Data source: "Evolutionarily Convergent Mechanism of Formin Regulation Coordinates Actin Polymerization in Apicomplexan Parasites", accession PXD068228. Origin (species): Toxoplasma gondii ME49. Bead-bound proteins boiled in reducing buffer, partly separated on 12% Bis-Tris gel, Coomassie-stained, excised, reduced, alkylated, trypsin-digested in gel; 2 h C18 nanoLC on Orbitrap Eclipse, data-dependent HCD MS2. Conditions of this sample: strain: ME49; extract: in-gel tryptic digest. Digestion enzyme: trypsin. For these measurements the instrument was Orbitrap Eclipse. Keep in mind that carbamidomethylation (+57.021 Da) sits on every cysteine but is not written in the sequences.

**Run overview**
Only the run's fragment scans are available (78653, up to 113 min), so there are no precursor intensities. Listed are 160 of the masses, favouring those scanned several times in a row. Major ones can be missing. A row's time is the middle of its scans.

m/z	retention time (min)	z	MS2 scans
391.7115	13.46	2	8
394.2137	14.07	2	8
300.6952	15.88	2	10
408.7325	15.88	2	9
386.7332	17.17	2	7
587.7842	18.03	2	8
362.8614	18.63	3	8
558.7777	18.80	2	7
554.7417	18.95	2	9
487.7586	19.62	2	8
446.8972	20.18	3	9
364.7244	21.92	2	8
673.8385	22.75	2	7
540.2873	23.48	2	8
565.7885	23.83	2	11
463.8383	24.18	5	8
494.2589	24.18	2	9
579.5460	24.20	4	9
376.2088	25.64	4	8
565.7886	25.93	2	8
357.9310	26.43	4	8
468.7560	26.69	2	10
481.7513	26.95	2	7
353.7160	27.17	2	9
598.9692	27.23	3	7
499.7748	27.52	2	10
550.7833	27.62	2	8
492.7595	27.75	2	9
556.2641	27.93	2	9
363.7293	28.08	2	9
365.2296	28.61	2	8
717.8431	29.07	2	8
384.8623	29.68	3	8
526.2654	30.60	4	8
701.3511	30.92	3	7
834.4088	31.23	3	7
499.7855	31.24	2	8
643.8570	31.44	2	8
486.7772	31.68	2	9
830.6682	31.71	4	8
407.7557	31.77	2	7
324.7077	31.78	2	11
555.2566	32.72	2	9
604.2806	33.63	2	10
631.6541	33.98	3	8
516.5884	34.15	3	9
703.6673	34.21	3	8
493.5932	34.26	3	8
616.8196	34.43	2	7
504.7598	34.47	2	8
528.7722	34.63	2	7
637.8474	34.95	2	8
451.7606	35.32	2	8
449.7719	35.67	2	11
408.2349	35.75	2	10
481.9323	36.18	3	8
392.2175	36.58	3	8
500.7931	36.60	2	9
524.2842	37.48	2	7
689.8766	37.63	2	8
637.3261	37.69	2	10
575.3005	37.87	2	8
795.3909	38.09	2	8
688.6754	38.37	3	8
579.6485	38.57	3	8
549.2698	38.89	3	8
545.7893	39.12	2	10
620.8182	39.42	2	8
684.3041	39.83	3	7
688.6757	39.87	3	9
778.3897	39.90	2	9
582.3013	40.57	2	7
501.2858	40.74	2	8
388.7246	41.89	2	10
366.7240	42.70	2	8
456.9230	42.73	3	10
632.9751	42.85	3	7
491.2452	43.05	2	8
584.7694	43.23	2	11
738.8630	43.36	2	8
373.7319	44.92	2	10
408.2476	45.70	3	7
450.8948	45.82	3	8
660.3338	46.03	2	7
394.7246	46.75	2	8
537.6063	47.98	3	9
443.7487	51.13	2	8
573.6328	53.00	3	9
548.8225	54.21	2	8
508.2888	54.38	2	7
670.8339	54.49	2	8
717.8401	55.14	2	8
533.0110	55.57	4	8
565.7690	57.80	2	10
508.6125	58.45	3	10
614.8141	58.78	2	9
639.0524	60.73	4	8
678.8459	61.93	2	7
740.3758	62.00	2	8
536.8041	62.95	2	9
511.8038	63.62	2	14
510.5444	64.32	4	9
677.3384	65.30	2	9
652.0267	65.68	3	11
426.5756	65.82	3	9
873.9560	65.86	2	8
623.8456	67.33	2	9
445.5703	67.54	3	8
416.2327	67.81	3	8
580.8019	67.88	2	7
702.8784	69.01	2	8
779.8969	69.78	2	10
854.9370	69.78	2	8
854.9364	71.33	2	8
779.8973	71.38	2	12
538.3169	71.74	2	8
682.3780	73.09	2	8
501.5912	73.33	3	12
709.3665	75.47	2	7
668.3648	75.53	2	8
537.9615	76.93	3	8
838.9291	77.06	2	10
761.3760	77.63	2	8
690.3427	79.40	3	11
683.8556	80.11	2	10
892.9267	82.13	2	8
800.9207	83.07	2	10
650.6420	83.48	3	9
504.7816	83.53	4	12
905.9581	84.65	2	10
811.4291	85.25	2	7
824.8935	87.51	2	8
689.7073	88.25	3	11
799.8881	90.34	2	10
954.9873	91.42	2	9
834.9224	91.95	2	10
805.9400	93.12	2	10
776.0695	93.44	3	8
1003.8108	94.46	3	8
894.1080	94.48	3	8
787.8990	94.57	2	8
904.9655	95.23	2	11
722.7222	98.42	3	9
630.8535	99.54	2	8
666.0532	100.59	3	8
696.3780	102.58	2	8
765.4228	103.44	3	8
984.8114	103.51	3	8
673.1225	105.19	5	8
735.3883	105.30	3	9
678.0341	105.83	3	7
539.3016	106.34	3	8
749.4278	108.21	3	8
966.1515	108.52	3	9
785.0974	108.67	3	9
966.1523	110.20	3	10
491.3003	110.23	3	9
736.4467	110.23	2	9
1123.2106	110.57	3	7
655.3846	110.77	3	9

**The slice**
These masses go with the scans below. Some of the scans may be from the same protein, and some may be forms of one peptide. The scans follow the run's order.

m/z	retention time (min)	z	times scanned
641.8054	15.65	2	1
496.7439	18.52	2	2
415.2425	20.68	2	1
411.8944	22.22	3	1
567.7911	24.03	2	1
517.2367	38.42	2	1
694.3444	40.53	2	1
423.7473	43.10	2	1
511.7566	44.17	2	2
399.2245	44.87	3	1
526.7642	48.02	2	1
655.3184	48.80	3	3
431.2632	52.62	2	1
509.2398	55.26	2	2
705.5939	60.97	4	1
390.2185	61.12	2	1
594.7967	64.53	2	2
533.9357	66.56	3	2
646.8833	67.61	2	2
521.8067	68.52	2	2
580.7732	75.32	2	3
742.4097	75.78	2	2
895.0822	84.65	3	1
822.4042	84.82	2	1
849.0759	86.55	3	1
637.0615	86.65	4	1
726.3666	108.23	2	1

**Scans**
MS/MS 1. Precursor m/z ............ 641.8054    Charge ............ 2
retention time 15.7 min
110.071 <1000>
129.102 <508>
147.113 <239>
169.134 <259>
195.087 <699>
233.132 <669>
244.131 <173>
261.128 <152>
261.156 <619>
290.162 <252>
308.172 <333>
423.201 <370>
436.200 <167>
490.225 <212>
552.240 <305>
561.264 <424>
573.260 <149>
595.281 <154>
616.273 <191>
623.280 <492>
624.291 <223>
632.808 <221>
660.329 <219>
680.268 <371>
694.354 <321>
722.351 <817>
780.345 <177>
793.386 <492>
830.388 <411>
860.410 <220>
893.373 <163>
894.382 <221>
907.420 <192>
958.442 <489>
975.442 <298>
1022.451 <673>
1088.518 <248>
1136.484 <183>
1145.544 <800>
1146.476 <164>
Rank 1: HGLDEAVANDNK, 99%
Protein: Transmembrane protein (TGME49_289880, S8GHQ1)
Matched peaks:
147.11 y1
261.16 y2
490.23 y4
561.26 y5
660.33 y6
860.41 y8
975.44 y9
1088.52 y10
1145.54 y11
195.09 b2
308.17 b3
423.20 b4
552.24 b5
623.28 b6
722.35 b7
793.39 b8
907.42 b9
1022.45 b10
1136.48 b11
129.10 y1-H2O
244.13 y2-NH3
290.16 b3-H2O
595.28 a6
694.35 a7
632.81 p-H2O++
110.07 imm. H

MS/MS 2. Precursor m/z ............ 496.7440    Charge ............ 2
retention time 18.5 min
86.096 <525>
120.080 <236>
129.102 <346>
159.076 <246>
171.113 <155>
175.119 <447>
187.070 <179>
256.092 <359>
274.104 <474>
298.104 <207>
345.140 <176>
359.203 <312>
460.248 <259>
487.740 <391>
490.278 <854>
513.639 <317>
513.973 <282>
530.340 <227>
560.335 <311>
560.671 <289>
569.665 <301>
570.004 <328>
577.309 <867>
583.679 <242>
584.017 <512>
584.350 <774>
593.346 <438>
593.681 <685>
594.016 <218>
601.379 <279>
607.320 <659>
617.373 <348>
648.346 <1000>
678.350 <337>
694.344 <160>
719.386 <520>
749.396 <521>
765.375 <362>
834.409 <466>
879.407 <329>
Rank 1: ASDAASPAFR, 99%
Protein: Transmembrane protein (TGME49_288710, S8GHE1)
Matched peaks:
175.12 y1
490.28 y4
577.31 y5
648.35 y6
719.39 y7
834.41 y8
159.08 b2
274.10 b3
345.14 b4
256.09 b3-H2O
487.74 p-H2O++
120.08 imm. F

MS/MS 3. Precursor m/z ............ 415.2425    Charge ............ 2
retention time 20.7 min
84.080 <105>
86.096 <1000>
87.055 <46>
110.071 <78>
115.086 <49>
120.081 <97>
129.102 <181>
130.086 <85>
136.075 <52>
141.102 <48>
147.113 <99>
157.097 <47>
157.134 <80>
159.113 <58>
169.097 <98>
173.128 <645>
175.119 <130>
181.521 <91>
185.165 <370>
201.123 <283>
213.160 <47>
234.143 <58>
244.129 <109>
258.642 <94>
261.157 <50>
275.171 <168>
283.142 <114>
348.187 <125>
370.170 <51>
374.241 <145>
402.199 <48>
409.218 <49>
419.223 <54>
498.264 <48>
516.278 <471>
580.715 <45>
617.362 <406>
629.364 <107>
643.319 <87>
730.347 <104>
Rank 1: SLIPANSK, 99%
Protein: Transmembrane protein (TGME49_289880, S8GHQ1)
Matched peaks:
147.11 y1
234.14 y2
348.19 y3
419.22 y4
516.28 y5
258.64 y5++
629.36 y6
201.12 b2
129.10 y1-H2O
130.09 y1-NH3
402.20 y4-NH3
498.26 y5-H2O
173.13 a2
141.10 PA-CO internal
169.10 PA internal
283.14 PAN internal
370.17 PANS internal
84.08 imm. K-NH3
86.10 imm. L/I
87.06 imm. N

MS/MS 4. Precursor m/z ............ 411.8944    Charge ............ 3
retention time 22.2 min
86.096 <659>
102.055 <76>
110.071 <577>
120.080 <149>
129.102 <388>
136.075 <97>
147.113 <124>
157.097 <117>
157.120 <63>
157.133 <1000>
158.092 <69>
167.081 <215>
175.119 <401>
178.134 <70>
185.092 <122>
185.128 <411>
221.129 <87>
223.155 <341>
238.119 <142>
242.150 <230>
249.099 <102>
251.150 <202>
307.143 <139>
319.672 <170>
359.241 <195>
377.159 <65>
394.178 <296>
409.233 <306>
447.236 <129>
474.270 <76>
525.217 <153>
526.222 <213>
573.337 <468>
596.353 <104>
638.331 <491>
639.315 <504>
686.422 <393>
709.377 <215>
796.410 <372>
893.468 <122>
Rank 1: ALGVPSAPQHTR, 99%
Protein: Transmembrane protein (TGME49_289880, S8GHQ1)
Matched peaks:
175.12 y1
638.33 y5
319.67 y5++
709.38 y6
796.41 y7
893.47 y8
447.24 y8++
185.13 b2
242.15 b3
158.09 y1-NH3
157.13 a2
129.10 GV-CO internal
157.10 GV internal
167.08 PS-H2O internal
185.09 PS internal
86.10 imm. L/I
110.07 imm. H
Apparently also in the isolation window: HLVDALR, charge 2, m/z 412.24; its peaks: b2 251.15, y3 359.24, y4 474.27, y5 573.34, y6 686.42

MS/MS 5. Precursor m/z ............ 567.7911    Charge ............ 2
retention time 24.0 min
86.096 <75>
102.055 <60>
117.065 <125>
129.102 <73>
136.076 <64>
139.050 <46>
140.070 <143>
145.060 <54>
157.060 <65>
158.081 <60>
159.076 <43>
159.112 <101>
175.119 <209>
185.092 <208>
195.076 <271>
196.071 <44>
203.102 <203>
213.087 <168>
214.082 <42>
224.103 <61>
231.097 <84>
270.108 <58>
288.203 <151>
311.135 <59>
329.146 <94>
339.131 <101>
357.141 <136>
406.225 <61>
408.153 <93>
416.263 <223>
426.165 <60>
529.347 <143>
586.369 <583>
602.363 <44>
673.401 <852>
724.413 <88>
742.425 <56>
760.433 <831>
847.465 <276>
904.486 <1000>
Rank 1: ETGSSSGLQLR, 99%
Protein: Transmembrane protein (TGME49_289880, S8GHQ1)
Matched peaks:
175.12 y1
288.20 y2
416.26 y3
529.35 y4
586.37 y5
673.40 y6
760.43 y7
847.47 y8
904.49 y9
231.10 b2
742.43 y7-H2O
213.09 b2-H2O
270.11 b3-H2O
357.14 b4-H2O
102.06 a1
203.10 a2
117.07 GS-CO internal
145.06 GS internal
159.08 TG internal
86.10 imm. L/I

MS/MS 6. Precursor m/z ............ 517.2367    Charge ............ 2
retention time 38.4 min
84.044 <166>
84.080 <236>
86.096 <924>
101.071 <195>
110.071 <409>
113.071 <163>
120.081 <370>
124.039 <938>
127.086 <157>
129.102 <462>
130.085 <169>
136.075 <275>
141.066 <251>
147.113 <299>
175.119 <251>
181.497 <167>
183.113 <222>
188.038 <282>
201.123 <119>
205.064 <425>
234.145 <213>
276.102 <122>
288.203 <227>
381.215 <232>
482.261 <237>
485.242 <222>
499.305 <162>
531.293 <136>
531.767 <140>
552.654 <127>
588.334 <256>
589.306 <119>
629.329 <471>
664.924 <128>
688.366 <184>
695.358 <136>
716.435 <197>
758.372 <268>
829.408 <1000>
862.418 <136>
Rank 1: GM[+15.9949]AEFTFSK, 99%
Protein: Transmembrane protein (TGME49_289880, S8GHQ1)
Matched peaks:
147.11 y1
234.15 y2
381.22 y3
482.26 y4
629.33 y5
758.37 y6
829.41 y7
205.06 b2
276.10 b3
129.10 y1-H2O
130.09 y1-NH3
141.07 b2-CH4SO
84.04 imm. E-H2O
84.08 imm. K-NH3
120.08 imm. F

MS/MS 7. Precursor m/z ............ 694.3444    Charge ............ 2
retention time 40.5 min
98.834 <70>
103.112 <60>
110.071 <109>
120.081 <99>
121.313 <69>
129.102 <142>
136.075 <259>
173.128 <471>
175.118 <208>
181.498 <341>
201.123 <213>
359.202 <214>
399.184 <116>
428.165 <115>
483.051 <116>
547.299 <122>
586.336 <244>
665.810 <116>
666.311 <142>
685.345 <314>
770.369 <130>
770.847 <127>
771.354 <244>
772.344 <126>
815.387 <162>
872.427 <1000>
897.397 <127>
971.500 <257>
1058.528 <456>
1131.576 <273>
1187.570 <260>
Rank 1: SLESVGNDNLPSR, 99%
Protein: Transmembrane protein (TGME49_289880, S8GHQ1)
Matched peaks:
175.12 y1
359.20 y3
586.34 y5
815.39 y7
872.43 y8
971.50 y9
1058.53 y10
1187.57 y11
201.12 b2
399.18 b4-H2O
173.13 a2
685.35 p-H2O++

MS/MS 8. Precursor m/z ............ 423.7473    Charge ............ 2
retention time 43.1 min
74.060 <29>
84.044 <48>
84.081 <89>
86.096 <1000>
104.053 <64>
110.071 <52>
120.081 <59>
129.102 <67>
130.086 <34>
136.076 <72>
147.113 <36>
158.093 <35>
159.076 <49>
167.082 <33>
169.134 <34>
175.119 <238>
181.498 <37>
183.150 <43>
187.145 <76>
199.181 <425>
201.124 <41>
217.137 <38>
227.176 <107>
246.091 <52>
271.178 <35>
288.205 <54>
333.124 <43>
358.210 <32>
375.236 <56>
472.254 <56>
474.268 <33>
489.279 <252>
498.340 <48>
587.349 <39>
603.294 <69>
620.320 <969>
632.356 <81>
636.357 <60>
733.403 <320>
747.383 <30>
Rank 1: LLMNSLR, 99%
Protein: Transmembrane protein (TGME49_289880, S8GHQ1)
Matched peaks:
175.12 y1
288.21 y2
375.24 y3
489.28 y4
620.32 y5
733.40 y6
227.18 b2
158.09 y1-NH3
271.18 y2-NH3
603.29 y5-NH3
199.18 a2
201.12 SL internal
246.09 MN internal
333.12 MNS internal
86.10 imm. L/I
104.05 imm. M

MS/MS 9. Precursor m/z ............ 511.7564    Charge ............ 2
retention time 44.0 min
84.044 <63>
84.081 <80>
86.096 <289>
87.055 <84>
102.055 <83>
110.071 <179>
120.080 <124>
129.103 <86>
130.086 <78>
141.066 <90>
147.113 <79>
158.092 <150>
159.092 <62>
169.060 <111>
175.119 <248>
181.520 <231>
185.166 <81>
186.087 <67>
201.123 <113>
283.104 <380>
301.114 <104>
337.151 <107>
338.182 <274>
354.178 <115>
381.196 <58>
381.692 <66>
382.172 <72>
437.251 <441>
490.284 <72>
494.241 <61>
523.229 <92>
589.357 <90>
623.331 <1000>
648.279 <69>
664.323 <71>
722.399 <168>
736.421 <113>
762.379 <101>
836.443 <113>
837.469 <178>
Rank 1: EGNVWVYR, 99%
Protein: Transmembrane protein (TGME49_289880, S8GHQ1)
Matched peaks:
175.12 y1
338.18 y2
437.25 y3
623.33 y4
722.40 y5
836.44 y6
301.11 b3
158.09 y1-NH3
169.06 b2-H2O
283.10 b3-H2O
382.17 b4-H2O
102.06 a1
84.04 imm. E-H2O
87.06 imm. N
159.09 imm. W
Apparently also in the isolation window: NATFVETLK, charge 2, m/z 511.78; its peaks: y1 147.11, b2 186.09, y4 490.28, y5 589.36, y6 736.42, y7 837.47

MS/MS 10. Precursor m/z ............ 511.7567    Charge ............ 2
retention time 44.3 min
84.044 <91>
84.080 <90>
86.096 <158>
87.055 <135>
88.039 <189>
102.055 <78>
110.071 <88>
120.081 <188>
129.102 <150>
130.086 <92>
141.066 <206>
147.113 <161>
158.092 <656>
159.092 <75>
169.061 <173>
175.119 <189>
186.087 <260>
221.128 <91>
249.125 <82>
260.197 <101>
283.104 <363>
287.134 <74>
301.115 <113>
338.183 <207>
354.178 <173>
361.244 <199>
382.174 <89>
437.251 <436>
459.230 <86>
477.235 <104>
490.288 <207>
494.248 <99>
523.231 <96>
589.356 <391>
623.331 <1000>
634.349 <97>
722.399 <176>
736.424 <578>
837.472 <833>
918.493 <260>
Same precursor as scan 9 and at about the same time. Recurring here: that scan's b3, y1, y2, y3, y4 and y5.
Rank 1: EGNVWVYR, 99%
Protein: Transmembrane protein (TGME49_289880, S8GHQ1)
Matched peaks:
175.12 y1
338.18 y2
437.25 y3
623.33 y4
722.40 y5
301.12 b3
158.09 y1-NH3
169.06 b2-H2O
283.10 b3-H2O
382.17 b4-H2O
102.06 a1
84.04 imm. E-H2O
87.06 imm. N
159.09 imm. W
Apparently also in the isolation window: NATFVETLK, charge 2, m/z 511.78; its peaks: y1 147.11, b2 186.09, y2 260.20, b3 287.13, y3 361.24, y4 490.29, y5 589.36, y6 736.42, y7 837.47

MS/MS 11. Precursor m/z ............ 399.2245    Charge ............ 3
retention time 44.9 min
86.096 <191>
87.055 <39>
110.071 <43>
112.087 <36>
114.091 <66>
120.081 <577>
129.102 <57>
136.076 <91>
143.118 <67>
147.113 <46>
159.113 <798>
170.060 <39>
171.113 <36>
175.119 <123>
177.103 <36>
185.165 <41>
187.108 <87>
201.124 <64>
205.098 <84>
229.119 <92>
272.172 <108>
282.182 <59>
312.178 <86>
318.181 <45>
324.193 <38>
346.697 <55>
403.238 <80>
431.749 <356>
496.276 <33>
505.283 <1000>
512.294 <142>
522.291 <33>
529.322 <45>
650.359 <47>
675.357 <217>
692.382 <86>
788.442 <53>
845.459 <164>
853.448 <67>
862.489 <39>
Rank 1: SVFGLYTRPR, 99%
Protein: Transmembrane protein (TGME49_289880, S8GHQ1)
Matched peaks:
175.12 y1
272.17 y2
529.32 y4
692.38 y5
346.70 y5++
403.24 y6++
862.49 y7
431.75 y7++
505.28 y8++
187.11 b2
512.29 y4-NH3
675.36 y5-NH3
788.44 y6-NH3
845.46 y7-NH3
496.28 y8-H2O++
159.11 a2
143.12 GL-CO internal
171.11 GL internal
177.10 FG-CO internal
205.10 FG internal
318.18 FGL internal
86.10 imm. L/I
112.09 imm. R-NH3
120.08 imm. F
136.08 imm. Y

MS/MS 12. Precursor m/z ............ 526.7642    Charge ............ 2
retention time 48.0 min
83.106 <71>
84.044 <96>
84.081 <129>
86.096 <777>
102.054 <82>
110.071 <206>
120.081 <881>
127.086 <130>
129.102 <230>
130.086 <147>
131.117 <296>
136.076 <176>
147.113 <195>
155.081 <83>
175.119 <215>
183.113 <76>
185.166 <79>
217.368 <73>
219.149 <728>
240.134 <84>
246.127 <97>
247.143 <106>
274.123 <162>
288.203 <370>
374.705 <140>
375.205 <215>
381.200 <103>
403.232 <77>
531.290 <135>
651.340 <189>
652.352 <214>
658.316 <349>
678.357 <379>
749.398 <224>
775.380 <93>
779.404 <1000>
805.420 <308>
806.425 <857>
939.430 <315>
Rank 1: LCTFQDLR, 99%
Protein: Transmembrane protein (TGME49_288710, S8GHE1)
Matched peaks:
175.12 y1
288.20 y2
403.23 y3
531.29 y4
678.36 y5
779.40 y6
939.43 y7
274.12 b2
381.20 y6-H2O++
246.13 a2
84.04 imm. Q-NH3
86.10 imm. L/I
120.08 imm. F

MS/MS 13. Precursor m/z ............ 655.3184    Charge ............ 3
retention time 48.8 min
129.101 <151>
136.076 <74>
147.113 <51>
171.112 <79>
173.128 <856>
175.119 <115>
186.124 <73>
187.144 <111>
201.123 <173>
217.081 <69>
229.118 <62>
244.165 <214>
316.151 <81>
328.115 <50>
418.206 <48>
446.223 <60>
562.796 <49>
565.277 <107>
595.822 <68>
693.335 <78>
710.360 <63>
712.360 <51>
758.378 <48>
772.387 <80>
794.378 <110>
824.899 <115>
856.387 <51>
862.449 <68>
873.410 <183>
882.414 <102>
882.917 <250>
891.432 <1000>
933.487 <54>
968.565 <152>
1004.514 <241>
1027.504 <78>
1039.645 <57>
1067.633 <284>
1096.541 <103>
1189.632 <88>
Rank 1: SLDTENDGKLPTQFQDR, 99%
Protein: Transmembrane protein (TGME49_289880, S8GHQ1)
Matched peaks:
175.12 y1
418.21 y3
565.28 y4
693.34 y5
794.38 y6
891.43 y7
446.22 y7++
1004.51 y8
1189.63 y10
824.90 y14++
882.41 y15++
201.12 b2
316.15 b3
873.41 y7-H2O
173.13 a2
186.12 GK internal
217.08 DT internal
229.12 LD internal

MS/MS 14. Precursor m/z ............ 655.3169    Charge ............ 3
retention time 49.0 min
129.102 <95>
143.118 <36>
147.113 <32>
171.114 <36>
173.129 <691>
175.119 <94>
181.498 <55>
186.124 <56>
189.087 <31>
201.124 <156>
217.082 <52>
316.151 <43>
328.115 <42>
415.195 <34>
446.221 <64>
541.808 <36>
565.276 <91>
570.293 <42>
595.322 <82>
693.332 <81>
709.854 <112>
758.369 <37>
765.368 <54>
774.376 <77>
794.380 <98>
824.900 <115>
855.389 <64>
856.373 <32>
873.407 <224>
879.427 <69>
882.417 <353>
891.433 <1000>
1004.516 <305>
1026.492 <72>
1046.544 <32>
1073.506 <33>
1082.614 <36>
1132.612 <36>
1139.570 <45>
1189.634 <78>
The same precursor as scan 13 and at about the same time. Recurring here: that scan's y5, y6, y7, y7++, y8, y10, y14++ and y15++.
Rank 1: SLDTENDGKLPTQFQDR, 99%
Protein: Transmembrane protein (TGME49_289880, S8GHQ1)
Matched peaks:
175.12 y1
565.28 y4
693.33 y5
794.38 y6
891.43 y7
446.22 y7++
1004.52 y8
1132.61 y9
1189.63 y10
595.32 y10++
709.85 y12++
774.38 y13++
824.90 y14++
882.42 y15++
201.12 b2
316.15 b3
1073.51 b10
765.37 b14-NH3++
173.13 a2
186.12 GK internal
189.09 DT-CO internal
217.08 DT internal
415.20 NDGK internal

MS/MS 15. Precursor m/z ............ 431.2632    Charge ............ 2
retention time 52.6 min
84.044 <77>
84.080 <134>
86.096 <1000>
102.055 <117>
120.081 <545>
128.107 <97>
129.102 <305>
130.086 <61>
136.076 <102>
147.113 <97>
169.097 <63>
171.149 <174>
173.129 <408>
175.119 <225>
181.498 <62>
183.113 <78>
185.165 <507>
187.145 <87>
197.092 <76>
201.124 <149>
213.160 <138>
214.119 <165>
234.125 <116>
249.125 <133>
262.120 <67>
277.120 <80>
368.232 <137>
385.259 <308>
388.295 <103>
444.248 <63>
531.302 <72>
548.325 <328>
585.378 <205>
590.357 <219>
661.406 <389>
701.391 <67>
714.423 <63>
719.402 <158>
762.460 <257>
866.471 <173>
Rank 1: VTLYPLR, 99%
Protein: Transmembrane protein (TGME49_289880, S8GHQ1)
Matched peaks:
175.12 y1
385.26 y3
548.33 y4
661.41 y5
762.46 y6
201.12 b2
368.23 y3-NH3
531.30 y4-NH3
183.11 b2-H2O
173.13 a2
86.10 imm. L/I
136.08 imm. Y

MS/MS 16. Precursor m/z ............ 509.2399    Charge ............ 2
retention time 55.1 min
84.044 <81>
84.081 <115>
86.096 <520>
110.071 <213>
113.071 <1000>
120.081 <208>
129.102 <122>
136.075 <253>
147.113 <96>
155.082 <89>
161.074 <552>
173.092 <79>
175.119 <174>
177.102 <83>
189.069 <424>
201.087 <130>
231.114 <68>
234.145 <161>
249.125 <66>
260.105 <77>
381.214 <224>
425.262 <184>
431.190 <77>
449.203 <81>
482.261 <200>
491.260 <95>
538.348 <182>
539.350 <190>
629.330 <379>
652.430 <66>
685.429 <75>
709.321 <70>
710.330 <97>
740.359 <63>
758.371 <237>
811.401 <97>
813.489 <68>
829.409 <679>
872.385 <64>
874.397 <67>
Relative to scan 6, the neutral mass is about 15.99 Da lighter. The peaks in common include that scan's y1, y2, y3, y4, y5, y6 and y7. Shifted by that mass: that scan's b2 to 189.07, b3 to 260.11.
Rank 1: GMAEFTFSK, 99%
Protein: Transmembrane protein (TGME49_289880, S8GHQ1)
Matched peaks:
147.11 y1
234.15 y2
381.21 y3
482.26 y4
629.33 y5
758.37 y6
829.41 y7
189.07 b2
260.11 b3
129.10 y1-H2O
740.36 y6-H2O
811.40 y7-H2O
161.07 a2
173.09 AE-CO internal
201.09 AE internal
231.11 FT-H2O internal
249.13 FT internal
449.20 AEFT internal
84.04 imm. E-H2O
84.08 imm. K-NH3
120.08 imm. F

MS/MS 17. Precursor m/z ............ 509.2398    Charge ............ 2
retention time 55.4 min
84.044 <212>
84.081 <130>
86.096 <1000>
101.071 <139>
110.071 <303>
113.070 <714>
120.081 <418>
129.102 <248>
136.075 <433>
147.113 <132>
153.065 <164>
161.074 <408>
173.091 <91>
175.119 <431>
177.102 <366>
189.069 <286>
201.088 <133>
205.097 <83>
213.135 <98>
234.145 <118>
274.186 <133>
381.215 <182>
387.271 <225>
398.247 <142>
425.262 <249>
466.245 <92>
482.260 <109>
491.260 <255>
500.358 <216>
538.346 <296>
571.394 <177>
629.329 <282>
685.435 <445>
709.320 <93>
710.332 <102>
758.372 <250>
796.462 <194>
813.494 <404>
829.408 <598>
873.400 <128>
Same precursor as scan 16 and at about the same time. The peaks in common include that scan's b2, y1, y2, y3, y4, y5, y6 and y7.
Rank 1: GMAEFTFSK, 99%
Protein: Transmembrane protein (TGME49_289880, S8GHQ1)
Matched peaks:
147.11 y1
234.15 y2
381.22 y3
482.26 y4
629.33 y5
758.37 y6
829.41 y7
189.07 b2
129.10 y1-H2O
161.07 a2
84.04 imm. E-H2O
84.08 imm. K-NH3
120.08 imm. F

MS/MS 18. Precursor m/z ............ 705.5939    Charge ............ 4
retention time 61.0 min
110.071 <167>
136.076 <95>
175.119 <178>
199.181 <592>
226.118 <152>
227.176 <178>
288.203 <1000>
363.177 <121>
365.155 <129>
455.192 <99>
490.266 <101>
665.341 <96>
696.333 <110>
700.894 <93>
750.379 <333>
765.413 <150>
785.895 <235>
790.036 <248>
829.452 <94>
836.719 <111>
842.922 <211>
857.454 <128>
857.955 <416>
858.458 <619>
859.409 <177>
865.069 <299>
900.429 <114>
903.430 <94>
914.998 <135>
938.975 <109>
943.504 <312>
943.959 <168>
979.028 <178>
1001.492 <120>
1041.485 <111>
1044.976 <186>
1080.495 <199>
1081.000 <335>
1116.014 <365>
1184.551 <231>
Rank 1: LLPQHAASDSDNAGNPRDDELLSDIR, 99%
Protein: Transmembrane protein (TGME49_289880, S8GHQ1)
Matched peaks:
175.12 y1
288.20 y2
490.27 y4
750.38 y13++
785.90 y14++
842.92 y15++
900.43 y16++
943.96 y17++
1044.98 y19++
1080.50 y20++
1116.01 y21++
1184.55 y22++
790.04 y22+++
865.07 y24+++
227.18 b2
199.18 a2
226.12 PQ internal
363.18 PQH internal
110.07 imm. H
1081.00 y20++ isotope

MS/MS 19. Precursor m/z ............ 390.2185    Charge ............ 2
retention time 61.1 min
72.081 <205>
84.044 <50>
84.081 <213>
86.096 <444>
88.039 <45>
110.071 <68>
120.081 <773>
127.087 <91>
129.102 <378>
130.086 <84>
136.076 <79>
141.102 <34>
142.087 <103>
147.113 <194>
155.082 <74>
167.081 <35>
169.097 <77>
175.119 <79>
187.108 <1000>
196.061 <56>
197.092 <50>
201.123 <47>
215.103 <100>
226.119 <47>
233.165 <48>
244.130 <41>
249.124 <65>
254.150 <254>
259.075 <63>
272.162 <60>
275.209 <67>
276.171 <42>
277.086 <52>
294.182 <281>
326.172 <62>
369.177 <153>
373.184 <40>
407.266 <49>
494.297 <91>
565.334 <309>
Rank 1: DVASLFK, 99%
Protein: Transmembrane protein (TGME49_288710, S8GHE1)
Matched peaks:
147.11 y1
294.18 y2
407.27 y3
494.30 y4
565.33 y5
215.10 b2
129.10 y1-H2O
130.09 y1-NH3
276.17 y2-H2O
197.09 b2-H2O
88.04 a1
187.11 a2
201.12 SL internal
254.15 ASL-H2O internal
272.16 ASL internal
72.08 imm. V
84.08 imm. K-NH3
86.10 imm. L/I
120.08 imm. F

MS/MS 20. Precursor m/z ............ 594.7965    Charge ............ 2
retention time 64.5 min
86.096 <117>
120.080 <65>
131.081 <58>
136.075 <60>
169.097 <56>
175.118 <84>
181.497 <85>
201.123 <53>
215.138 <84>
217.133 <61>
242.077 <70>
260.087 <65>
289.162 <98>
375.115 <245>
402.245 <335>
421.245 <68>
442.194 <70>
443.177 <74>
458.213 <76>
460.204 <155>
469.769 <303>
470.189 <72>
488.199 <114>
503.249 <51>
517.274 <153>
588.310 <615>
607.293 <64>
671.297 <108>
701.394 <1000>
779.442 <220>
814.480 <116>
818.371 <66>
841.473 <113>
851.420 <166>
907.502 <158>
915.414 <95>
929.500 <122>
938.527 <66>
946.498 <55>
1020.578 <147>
Rank 1: GSDDIIADIGGR, 99%
Protein: Transmembrane protein (TGME49_289880, S8GHQ1)
Matched peaks:
175.12 y1
289.16 y3
402.25 y4
517.27 y5
588.31 y6
701.39 y7
814.48 y8
929.50 y9
260.09 b3
375.12 b4
488.20 b5
242.08 b3-H2O
470.19 b5-H2O
460.20 a5
86.10 imm. L/I

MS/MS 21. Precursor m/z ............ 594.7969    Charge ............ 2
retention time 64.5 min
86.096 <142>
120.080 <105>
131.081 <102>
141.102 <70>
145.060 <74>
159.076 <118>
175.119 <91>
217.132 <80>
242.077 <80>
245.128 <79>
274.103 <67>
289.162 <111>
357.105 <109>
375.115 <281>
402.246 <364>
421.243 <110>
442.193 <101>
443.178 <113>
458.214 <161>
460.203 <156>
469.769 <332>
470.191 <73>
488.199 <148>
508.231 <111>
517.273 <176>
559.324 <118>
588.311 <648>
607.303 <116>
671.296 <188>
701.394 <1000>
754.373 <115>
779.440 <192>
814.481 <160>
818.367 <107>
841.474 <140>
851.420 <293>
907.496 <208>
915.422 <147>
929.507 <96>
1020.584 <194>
The same precursor as scan 20 and at about the same time. Recurring here: scan 20's y1, y3, y4, y5, y6, y7, y8 and y9.
Rank 1: GSDDIIADIGGR, 99%
Protein: Transmembrane protein (TGME49_289880, S8GHQ1)
Matched peaks:
175.12 y1
289.16 y3
402.25 y4
517.27 y5
588.31 y6
701.39 y7
814.48 y8
929.51 y9
145.06 b2
375.12 b4
488.20 b5
242.08 b3-H2O
357.11 b4-H2O
470.19 b5-H2O
460.20 a5
86.10 imm. L/I
Apparently also in the isolation window: SADPFYWM[+15.9949]R, charge 2, m/z 594.76; its peaks: b2 159.08, b3 274.10, y3 508.23, y4 671.30, y5 818.37, y6 915.42

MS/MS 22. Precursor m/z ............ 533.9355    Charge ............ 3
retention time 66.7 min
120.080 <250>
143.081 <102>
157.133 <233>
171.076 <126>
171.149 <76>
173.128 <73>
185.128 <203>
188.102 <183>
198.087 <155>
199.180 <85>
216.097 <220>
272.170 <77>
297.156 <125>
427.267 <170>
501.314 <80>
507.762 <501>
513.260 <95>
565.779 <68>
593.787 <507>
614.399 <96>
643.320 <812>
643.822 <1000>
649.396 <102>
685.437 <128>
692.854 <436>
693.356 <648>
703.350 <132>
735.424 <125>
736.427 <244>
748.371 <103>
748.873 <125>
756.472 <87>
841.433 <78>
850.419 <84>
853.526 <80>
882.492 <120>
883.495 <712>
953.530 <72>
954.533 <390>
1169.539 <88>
Rank 1: NTVVGDFFYERPR, 90%
Protein: Transmembrane protein (TGME49_289880, S8GHQ1)
Matched peaks:
272.17 y2
507.76 y7++
593.79 y9++
643.32 y10++
692.85 y11++
216.10 b2
703.35 y5-NH3
850.42 y6-NH3
1169.54 y9-NH3
198.09 b2-H2O
297.16 b3-H2O
188.10 a2
120.08 imm. F
643.82 y10++ isotope
693.36 y11++ isotope
Apparently also in the isolation window: VDPAAIAAIAR, charge 2, m/z 534.31; its peaks: y5 501.31, y6 614.40, y7 685.44, y8 756.47, y9 853.53

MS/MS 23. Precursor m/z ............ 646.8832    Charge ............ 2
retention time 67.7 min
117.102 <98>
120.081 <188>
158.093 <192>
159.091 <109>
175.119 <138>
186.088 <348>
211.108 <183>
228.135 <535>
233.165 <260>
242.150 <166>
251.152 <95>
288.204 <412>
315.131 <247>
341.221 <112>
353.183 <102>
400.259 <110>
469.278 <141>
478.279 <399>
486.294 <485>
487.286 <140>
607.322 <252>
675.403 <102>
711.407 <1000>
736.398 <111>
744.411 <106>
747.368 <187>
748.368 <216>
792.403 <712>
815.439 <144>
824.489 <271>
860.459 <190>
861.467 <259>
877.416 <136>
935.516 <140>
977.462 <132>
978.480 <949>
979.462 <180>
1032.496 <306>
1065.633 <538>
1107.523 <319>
Rank 1: VQLQIPQPIEK, 99%
Protein: Transmembrane protein (TGME49_289880, S8GHQ1)
Matched peaks:
486.29 y4
711.41 y6
824.49 y7
1065.63 y9
228.14 b2
341.22 b3
469.28 b4
935.52 y8-NH3
211.11 b2-NH3
Apparently also in the isolation window: HLNIPVADVTESEELNR, charge 3, m/z 646.00; its peaks: y1 175.12, b2 251.15, b4 478.28, y6 747.37, b8 860.46, y8 977.46

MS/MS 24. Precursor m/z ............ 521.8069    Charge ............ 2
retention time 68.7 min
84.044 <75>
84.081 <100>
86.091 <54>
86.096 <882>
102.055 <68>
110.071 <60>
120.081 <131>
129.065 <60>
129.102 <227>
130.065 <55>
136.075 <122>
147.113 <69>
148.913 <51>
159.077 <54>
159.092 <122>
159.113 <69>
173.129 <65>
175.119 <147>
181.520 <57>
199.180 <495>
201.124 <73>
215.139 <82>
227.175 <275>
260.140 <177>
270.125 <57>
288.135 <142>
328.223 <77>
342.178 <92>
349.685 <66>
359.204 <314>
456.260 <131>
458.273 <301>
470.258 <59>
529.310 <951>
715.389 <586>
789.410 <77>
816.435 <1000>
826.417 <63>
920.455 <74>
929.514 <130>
Rank 1: LLTWAVPSR, 99%
Protein: Transmembrane protein (TGME49_289880, S8GHQ1)
Matched peaks:
175.12 y1
359.20 y3
458.27 y4
529.31 y5
715.39 y6
816.44 y7
929.51 y8
227.18 b2
328.22 b3
342.18 y3-NH3
349.69 y6-NH3++
456.26 y8-H2O++
199.18 a2
215.14 LT internal
260.14 TW-CO internal
270.13 TW-H2O internal
288.14 TW internal
86.10 imm. L/I
159.09 imm. W

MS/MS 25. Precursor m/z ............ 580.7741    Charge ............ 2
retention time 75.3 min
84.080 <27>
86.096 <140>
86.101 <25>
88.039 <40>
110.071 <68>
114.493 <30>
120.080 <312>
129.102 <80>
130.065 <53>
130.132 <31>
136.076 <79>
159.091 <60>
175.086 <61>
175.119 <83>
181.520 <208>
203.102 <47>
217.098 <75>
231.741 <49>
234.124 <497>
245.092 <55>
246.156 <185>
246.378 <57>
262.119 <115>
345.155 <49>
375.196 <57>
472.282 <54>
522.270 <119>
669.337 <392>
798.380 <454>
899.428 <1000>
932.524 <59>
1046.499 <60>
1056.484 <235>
Rank 1: NFTEFFEAR, 99%
Protein: Transmembrane protein (TGME49_289880, S8GHQ1)
Matched peaks:
175.12 y1
246.16 y2
375.20 y3
522.27 y4
669.34 y5
798.38 y6
899.43 y7
1046.50 y8
262.12 b2
245.09 b2-NH3
345.16 b3-H2O
234.12 a2
120.08 imm. F

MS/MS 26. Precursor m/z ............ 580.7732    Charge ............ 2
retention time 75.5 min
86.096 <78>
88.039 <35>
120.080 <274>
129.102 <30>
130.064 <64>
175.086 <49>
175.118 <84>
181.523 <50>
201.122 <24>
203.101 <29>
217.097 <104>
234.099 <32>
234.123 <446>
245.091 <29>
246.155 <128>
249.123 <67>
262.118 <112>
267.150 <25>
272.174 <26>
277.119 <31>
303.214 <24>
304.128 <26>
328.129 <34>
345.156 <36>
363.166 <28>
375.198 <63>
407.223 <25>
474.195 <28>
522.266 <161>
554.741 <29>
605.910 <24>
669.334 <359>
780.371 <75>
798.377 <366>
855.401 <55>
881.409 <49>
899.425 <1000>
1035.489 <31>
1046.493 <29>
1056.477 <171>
The same precursor as scan 25 and at about the same time. The peaks in common include scan 25's y1, y2, y3, y4, y5, y6, y7 and y8.
Rank 1: NFTEFFEAR, 99%
Protein: Transmembrane protein (TGME49_289880, S8GHQ1)
Matched peaks:
175.12 y1
246.16 y2
375.20 y3
522.27 y4
669.33 y5
798.38 y6
899.43 y7
1046.49 y8
262.12 b2
363.17 b3
780.37 y6-H2O
881.41 y7-H2O
245.09 b2-NH3
345.16 b3-H2O
474.20 b4-H2O
234.12 a2
249.12 FT internal
277.12 EF internal
120.08 imm. F

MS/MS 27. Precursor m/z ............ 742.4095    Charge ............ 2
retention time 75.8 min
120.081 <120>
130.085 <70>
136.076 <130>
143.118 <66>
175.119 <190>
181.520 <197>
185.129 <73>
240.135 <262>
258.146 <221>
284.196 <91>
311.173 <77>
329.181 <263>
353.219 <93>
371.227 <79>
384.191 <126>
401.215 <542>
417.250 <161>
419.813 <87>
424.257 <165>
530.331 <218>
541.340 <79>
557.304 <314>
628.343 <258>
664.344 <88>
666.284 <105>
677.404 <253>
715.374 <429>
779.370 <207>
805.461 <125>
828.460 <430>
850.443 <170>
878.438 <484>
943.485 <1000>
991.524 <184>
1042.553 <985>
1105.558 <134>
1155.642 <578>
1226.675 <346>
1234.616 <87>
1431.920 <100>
Rank 1: ASVALVDLSAGVPER, 99%
Protein: Transmembrane protein (TGME49_288710, S8GHE1)
Matched peaks:
175.12 y1
401.22 y3
557.30 y5
628.34 y6
715.37 y7
828.46 y8
943.49 y9
1042.55 y10
1155.64 y11
1226.68 y12
258.15 b3
329.18 b4
541.34 b6
384.19 y3-NH3
240.14 b3-H2O
311.17 b4-H2O
424.26 b5-H2O
185.13 AL internal
284.20 VAL internal
371.23 SVAL internal

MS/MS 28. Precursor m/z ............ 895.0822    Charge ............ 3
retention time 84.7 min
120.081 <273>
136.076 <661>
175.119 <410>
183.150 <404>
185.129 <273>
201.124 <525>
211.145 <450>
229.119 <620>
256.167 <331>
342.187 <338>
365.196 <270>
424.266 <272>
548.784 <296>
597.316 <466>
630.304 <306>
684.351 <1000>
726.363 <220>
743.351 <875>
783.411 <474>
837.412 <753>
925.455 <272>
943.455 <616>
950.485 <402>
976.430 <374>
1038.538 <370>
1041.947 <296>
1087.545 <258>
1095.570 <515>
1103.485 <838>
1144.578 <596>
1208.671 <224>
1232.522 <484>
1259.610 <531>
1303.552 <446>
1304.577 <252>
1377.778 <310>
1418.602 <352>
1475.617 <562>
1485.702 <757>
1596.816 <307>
Rank 1: GPLRPEM[+15.9949]QLGIGDAECCVSGAFFR, 99%
Protein: Transmembrane protein (TGME49_289880, S8GHQ1)
Matched peaks:
175.12 y1
597.32 y5
684.35 y6
783.41 y7
943.46 y8
1103.49 y9
1232.52 y10
1303.55 y11
1418.60 y12
1475.62 y13
424.27 b4
925.46 b8
1038.54 b9
1095.57 b10
726.36 b14++
183.15 PL-CO internal
211.15 PL internal
120.08 imm. F

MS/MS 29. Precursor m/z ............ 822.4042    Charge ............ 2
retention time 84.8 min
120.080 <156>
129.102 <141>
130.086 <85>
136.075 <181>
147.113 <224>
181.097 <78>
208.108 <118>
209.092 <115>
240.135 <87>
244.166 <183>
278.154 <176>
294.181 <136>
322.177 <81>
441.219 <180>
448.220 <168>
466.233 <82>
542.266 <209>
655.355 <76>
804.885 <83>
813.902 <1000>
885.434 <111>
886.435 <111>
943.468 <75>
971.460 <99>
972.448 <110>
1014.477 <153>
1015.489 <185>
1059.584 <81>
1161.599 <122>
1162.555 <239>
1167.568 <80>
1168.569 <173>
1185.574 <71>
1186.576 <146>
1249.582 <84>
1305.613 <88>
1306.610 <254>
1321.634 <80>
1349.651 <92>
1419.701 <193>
Rank 1: QPLGSFEETLTYMK, 99%
Protein: Transmembrane protein (TGME49_289880, S8GHQ1)
Matched peaks:
147.11 y1
278.15 y2
441.22 y3
542.27 y4
655.36 y5
885.43 y7
1014.48 y8
1305.61 y11
129.10 y1-H2O
130.09 y1-NH3
208.11 b2-H2O
209.09 b2-NH3
322.18 b3-NH3
466.23 b5-NH3
971.46 b9-H2O
972.45 b9-NH3
1185.57 b11-H2O
1186.58 b11-NH3
1349.65 b12-NH3
813.90 p-NH3++
120.08 imm. F
136.08 imm. Y
886.44 y7 isotope
1015.49 y8 isotope

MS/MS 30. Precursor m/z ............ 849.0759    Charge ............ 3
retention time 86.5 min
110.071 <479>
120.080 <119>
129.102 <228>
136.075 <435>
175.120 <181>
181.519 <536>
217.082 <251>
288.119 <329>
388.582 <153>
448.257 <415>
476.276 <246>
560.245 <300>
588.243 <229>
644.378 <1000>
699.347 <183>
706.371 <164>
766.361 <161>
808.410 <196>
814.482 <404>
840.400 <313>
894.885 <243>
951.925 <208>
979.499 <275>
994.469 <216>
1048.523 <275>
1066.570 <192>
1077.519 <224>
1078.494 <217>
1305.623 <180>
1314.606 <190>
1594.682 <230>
Rank 1: SEAYHGESIVGYWDHGIPVGPFK, 90%
Protein: Transmembrane protein (TGME49_289880, S8GHQ1)
Matched peaks:
448.26 y4
644.38 y6
814.48 y8
476.28 y9++
1066.57 y10
979.50 y18++
217.08 b2
288.12 b3
588.24 b5
1594.68 b14
894.89 b16++
129.10 y1-H2O
560.25 a5
110.07 imm. H
120.08 imm. F
136.08 imm. Y

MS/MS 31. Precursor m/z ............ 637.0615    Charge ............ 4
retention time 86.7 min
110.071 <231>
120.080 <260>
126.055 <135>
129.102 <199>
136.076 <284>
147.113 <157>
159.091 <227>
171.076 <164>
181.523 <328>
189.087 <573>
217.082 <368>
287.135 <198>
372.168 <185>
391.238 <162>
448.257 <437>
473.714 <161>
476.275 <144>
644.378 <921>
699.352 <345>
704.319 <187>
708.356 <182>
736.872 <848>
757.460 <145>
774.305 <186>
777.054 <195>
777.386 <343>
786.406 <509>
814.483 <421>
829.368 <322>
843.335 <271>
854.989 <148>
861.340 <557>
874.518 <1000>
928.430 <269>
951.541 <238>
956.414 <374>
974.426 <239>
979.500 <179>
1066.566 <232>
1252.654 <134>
The same neutral mass as scan 30, at another charge and at about the same time. The peaks in common include that scan's b2, y4, y6, y8, y9++, y10 and y18++.
Rank 1: SEAYHGESIVGYWDHGIPVGPFK, 99%
Protein: Transmembrane protein (TGME49_289880, S8GHQ1)
Matched peaks:
147.11 y1
391.24 y3
448.26 y4
644.38 y6
757.46 y7
814.48 y8
951.54 y9
476.28 y9++
1066.57 y10
1252.65 y11
708.36 y12++
736.87 y13++
786.41 y14++
979.50 y18++
777.05 y21+++
217.08 b2
774.31 b7
861.34 b8
974.43 b9
129.10 y1-H2O
699.35 y12-H2O++
843.34 b8-H2O
956.41 b9-H2O
189.09 a2
372.17 AYH internal
110.07 imm. H
120.08 imm. F
136.08 imm. Y
159.09 imm. W
777.39 y21+++ isotope

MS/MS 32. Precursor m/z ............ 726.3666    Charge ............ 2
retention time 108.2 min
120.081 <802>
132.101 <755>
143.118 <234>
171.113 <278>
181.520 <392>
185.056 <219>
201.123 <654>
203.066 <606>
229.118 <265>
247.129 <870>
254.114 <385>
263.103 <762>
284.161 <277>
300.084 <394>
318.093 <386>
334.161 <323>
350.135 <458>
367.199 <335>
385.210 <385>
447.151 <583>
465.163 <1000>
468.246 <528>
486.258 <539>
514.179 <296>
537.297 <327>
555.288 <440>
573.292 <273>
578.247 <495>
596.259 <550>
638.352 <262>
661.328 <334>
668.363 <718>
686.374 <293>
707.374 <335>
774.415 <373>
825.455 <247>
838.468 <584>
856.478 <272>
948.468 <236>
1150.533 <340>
Rank 1: VAPSSLTSIFDSDI, 90%
Protein: Transmembrane protein (TGME49_289880, S8GHQ1)
Matched peaks:
132.10 y1
247.13 y2
334.16 y3
596.26 y5
171.11 b2
856.48 b9
229.12 y2-H2O
578.25 y5-H2O
537.30 b6-H2O
638.35 b7-H2O
838.47 b9-H2O
143.12 a2
300.08 DSD-H2O internal
318.09 DSD internal
350.14 FDS internal
385.21 PSSL internal
465.16 FDSD internal
486.26 PSSLT internal
573.29 PSSLTS internal
120.08 imm. F

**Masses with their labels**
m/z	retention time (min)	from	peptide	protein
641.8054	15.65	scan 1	HGLDEAVANDNK	Transmembrane protein (S8GHQ1)
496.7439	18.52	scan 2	ASDAASPAFR	Transmembrane protein (S8GHE1)
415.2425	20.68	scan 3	SLIPANSK	Transmembrane protein (S8GHQ1)
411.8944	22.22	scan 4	ALGVPSAPQHTR	Transmembrane protein (S8GHQ1)
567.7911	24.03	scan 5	ETGSSSGLQLR	Transmembrane protein (S8GHQ1)
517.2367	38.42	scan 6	GM[+15.9949]AEFTFSK	Transmembrane protein (S8GHQ1)
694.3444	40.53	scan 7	SLESVGNDNLPSR	Transmembrane protein (S8GHQ1)
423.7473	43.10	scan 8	LLMNSLR	Transmembrane protein (S8GHQ1)
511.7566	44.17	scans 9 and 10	EGNVWVYR	Transmembrane protein (S8GHQ1)
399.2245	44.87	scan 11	SVFGLYTRPR	Transmembrane protein (S8GHQ1)
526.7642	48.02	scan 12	LCTFQDLR	Transmembrane protein (S8GHE1)
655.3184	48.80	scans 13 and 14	SLDTENDGKLPTQFQDR	Transmembrane protein (S8GHQ1)
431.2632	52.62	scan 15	VTLYPLR	Transmembrane protein (S8GHQ1)
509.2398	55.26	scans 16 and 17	GMAEFTFSK	Transmembrane protein (S8GHQ1)
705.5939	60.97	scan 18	LLPQHAASDSDNAGNPRDDELLSDIR	Transmembrane protein (S8GHQ1)
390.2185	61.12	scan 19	DVASLFK	Transmembrane protein (S8GHE1)
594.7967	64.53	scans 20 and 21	GSDDIIADIGGR	Transmembrane protein (S8GHQ1)
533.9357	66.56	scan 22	NTVVGDFFYERPR	Transmembrane protein (S8GHQ1)
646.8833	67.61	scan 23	VQLQIPQPIEK	Transmembrane protein (S8GHQ1)
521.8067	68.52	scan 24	LLTWAVPSR	Transmembrane protein (S8GHQ1)
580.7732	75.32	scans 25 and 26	NFTEFFEAR	Transmembrane protein (S8GHQ1)
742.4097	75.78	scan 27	ASVALVDLSAGVPER	Transmembrane protein (S8GHE1)
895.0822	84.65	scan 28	GPLRPEM[+15.9949]QLGIGDAECCVSGAFFR	Transmembrane protein (S8GHQ1)
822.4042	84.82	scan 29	QPLGSFEETLTYMK	Transmembrane protein (S8GHQ1)
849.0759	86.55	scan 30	SEAYHGESIVGYWDHGIPVGPFK	Transmembrane protein (S8GHQ1)
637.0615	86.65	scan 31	SEAYHGESIVGYWDHGIPVGPFK	Transmembrane protein (S8GHQ1)
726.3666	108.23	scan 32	VAPSSLTSIFDSDI	Transmembrane protein (S8GHQ1)

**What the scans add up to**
- Scans 1, 3, 4, 5, 6, 7, 8, 9, 10, 11, 13, 14, 15, 16, 17, 18, 20, 21, 22, 23, 24, 25, 26, 28, 29, 30, 31 and 32: 21 peptides of Transmembrane protein (TGME49_289880, S8GHQ1). These scans cover residues 204-214, 236-243, 301-314, 496-506, 545-553, 586-608, 631-654, 659-665, 679-690, 708-732, 740-751, 843-868, 915-927, 1067-1075, 1113-1145, 1204-1213 and 1305-1326 of its 1326 residues.
- Scans 2, 12, 19 and 27: 4 peptides of Transmembrane protein (TGME49_288710, S8GHE1). These scans cover residues 426-433, 463-469, 475-489 and 573-582 of its 661 residues.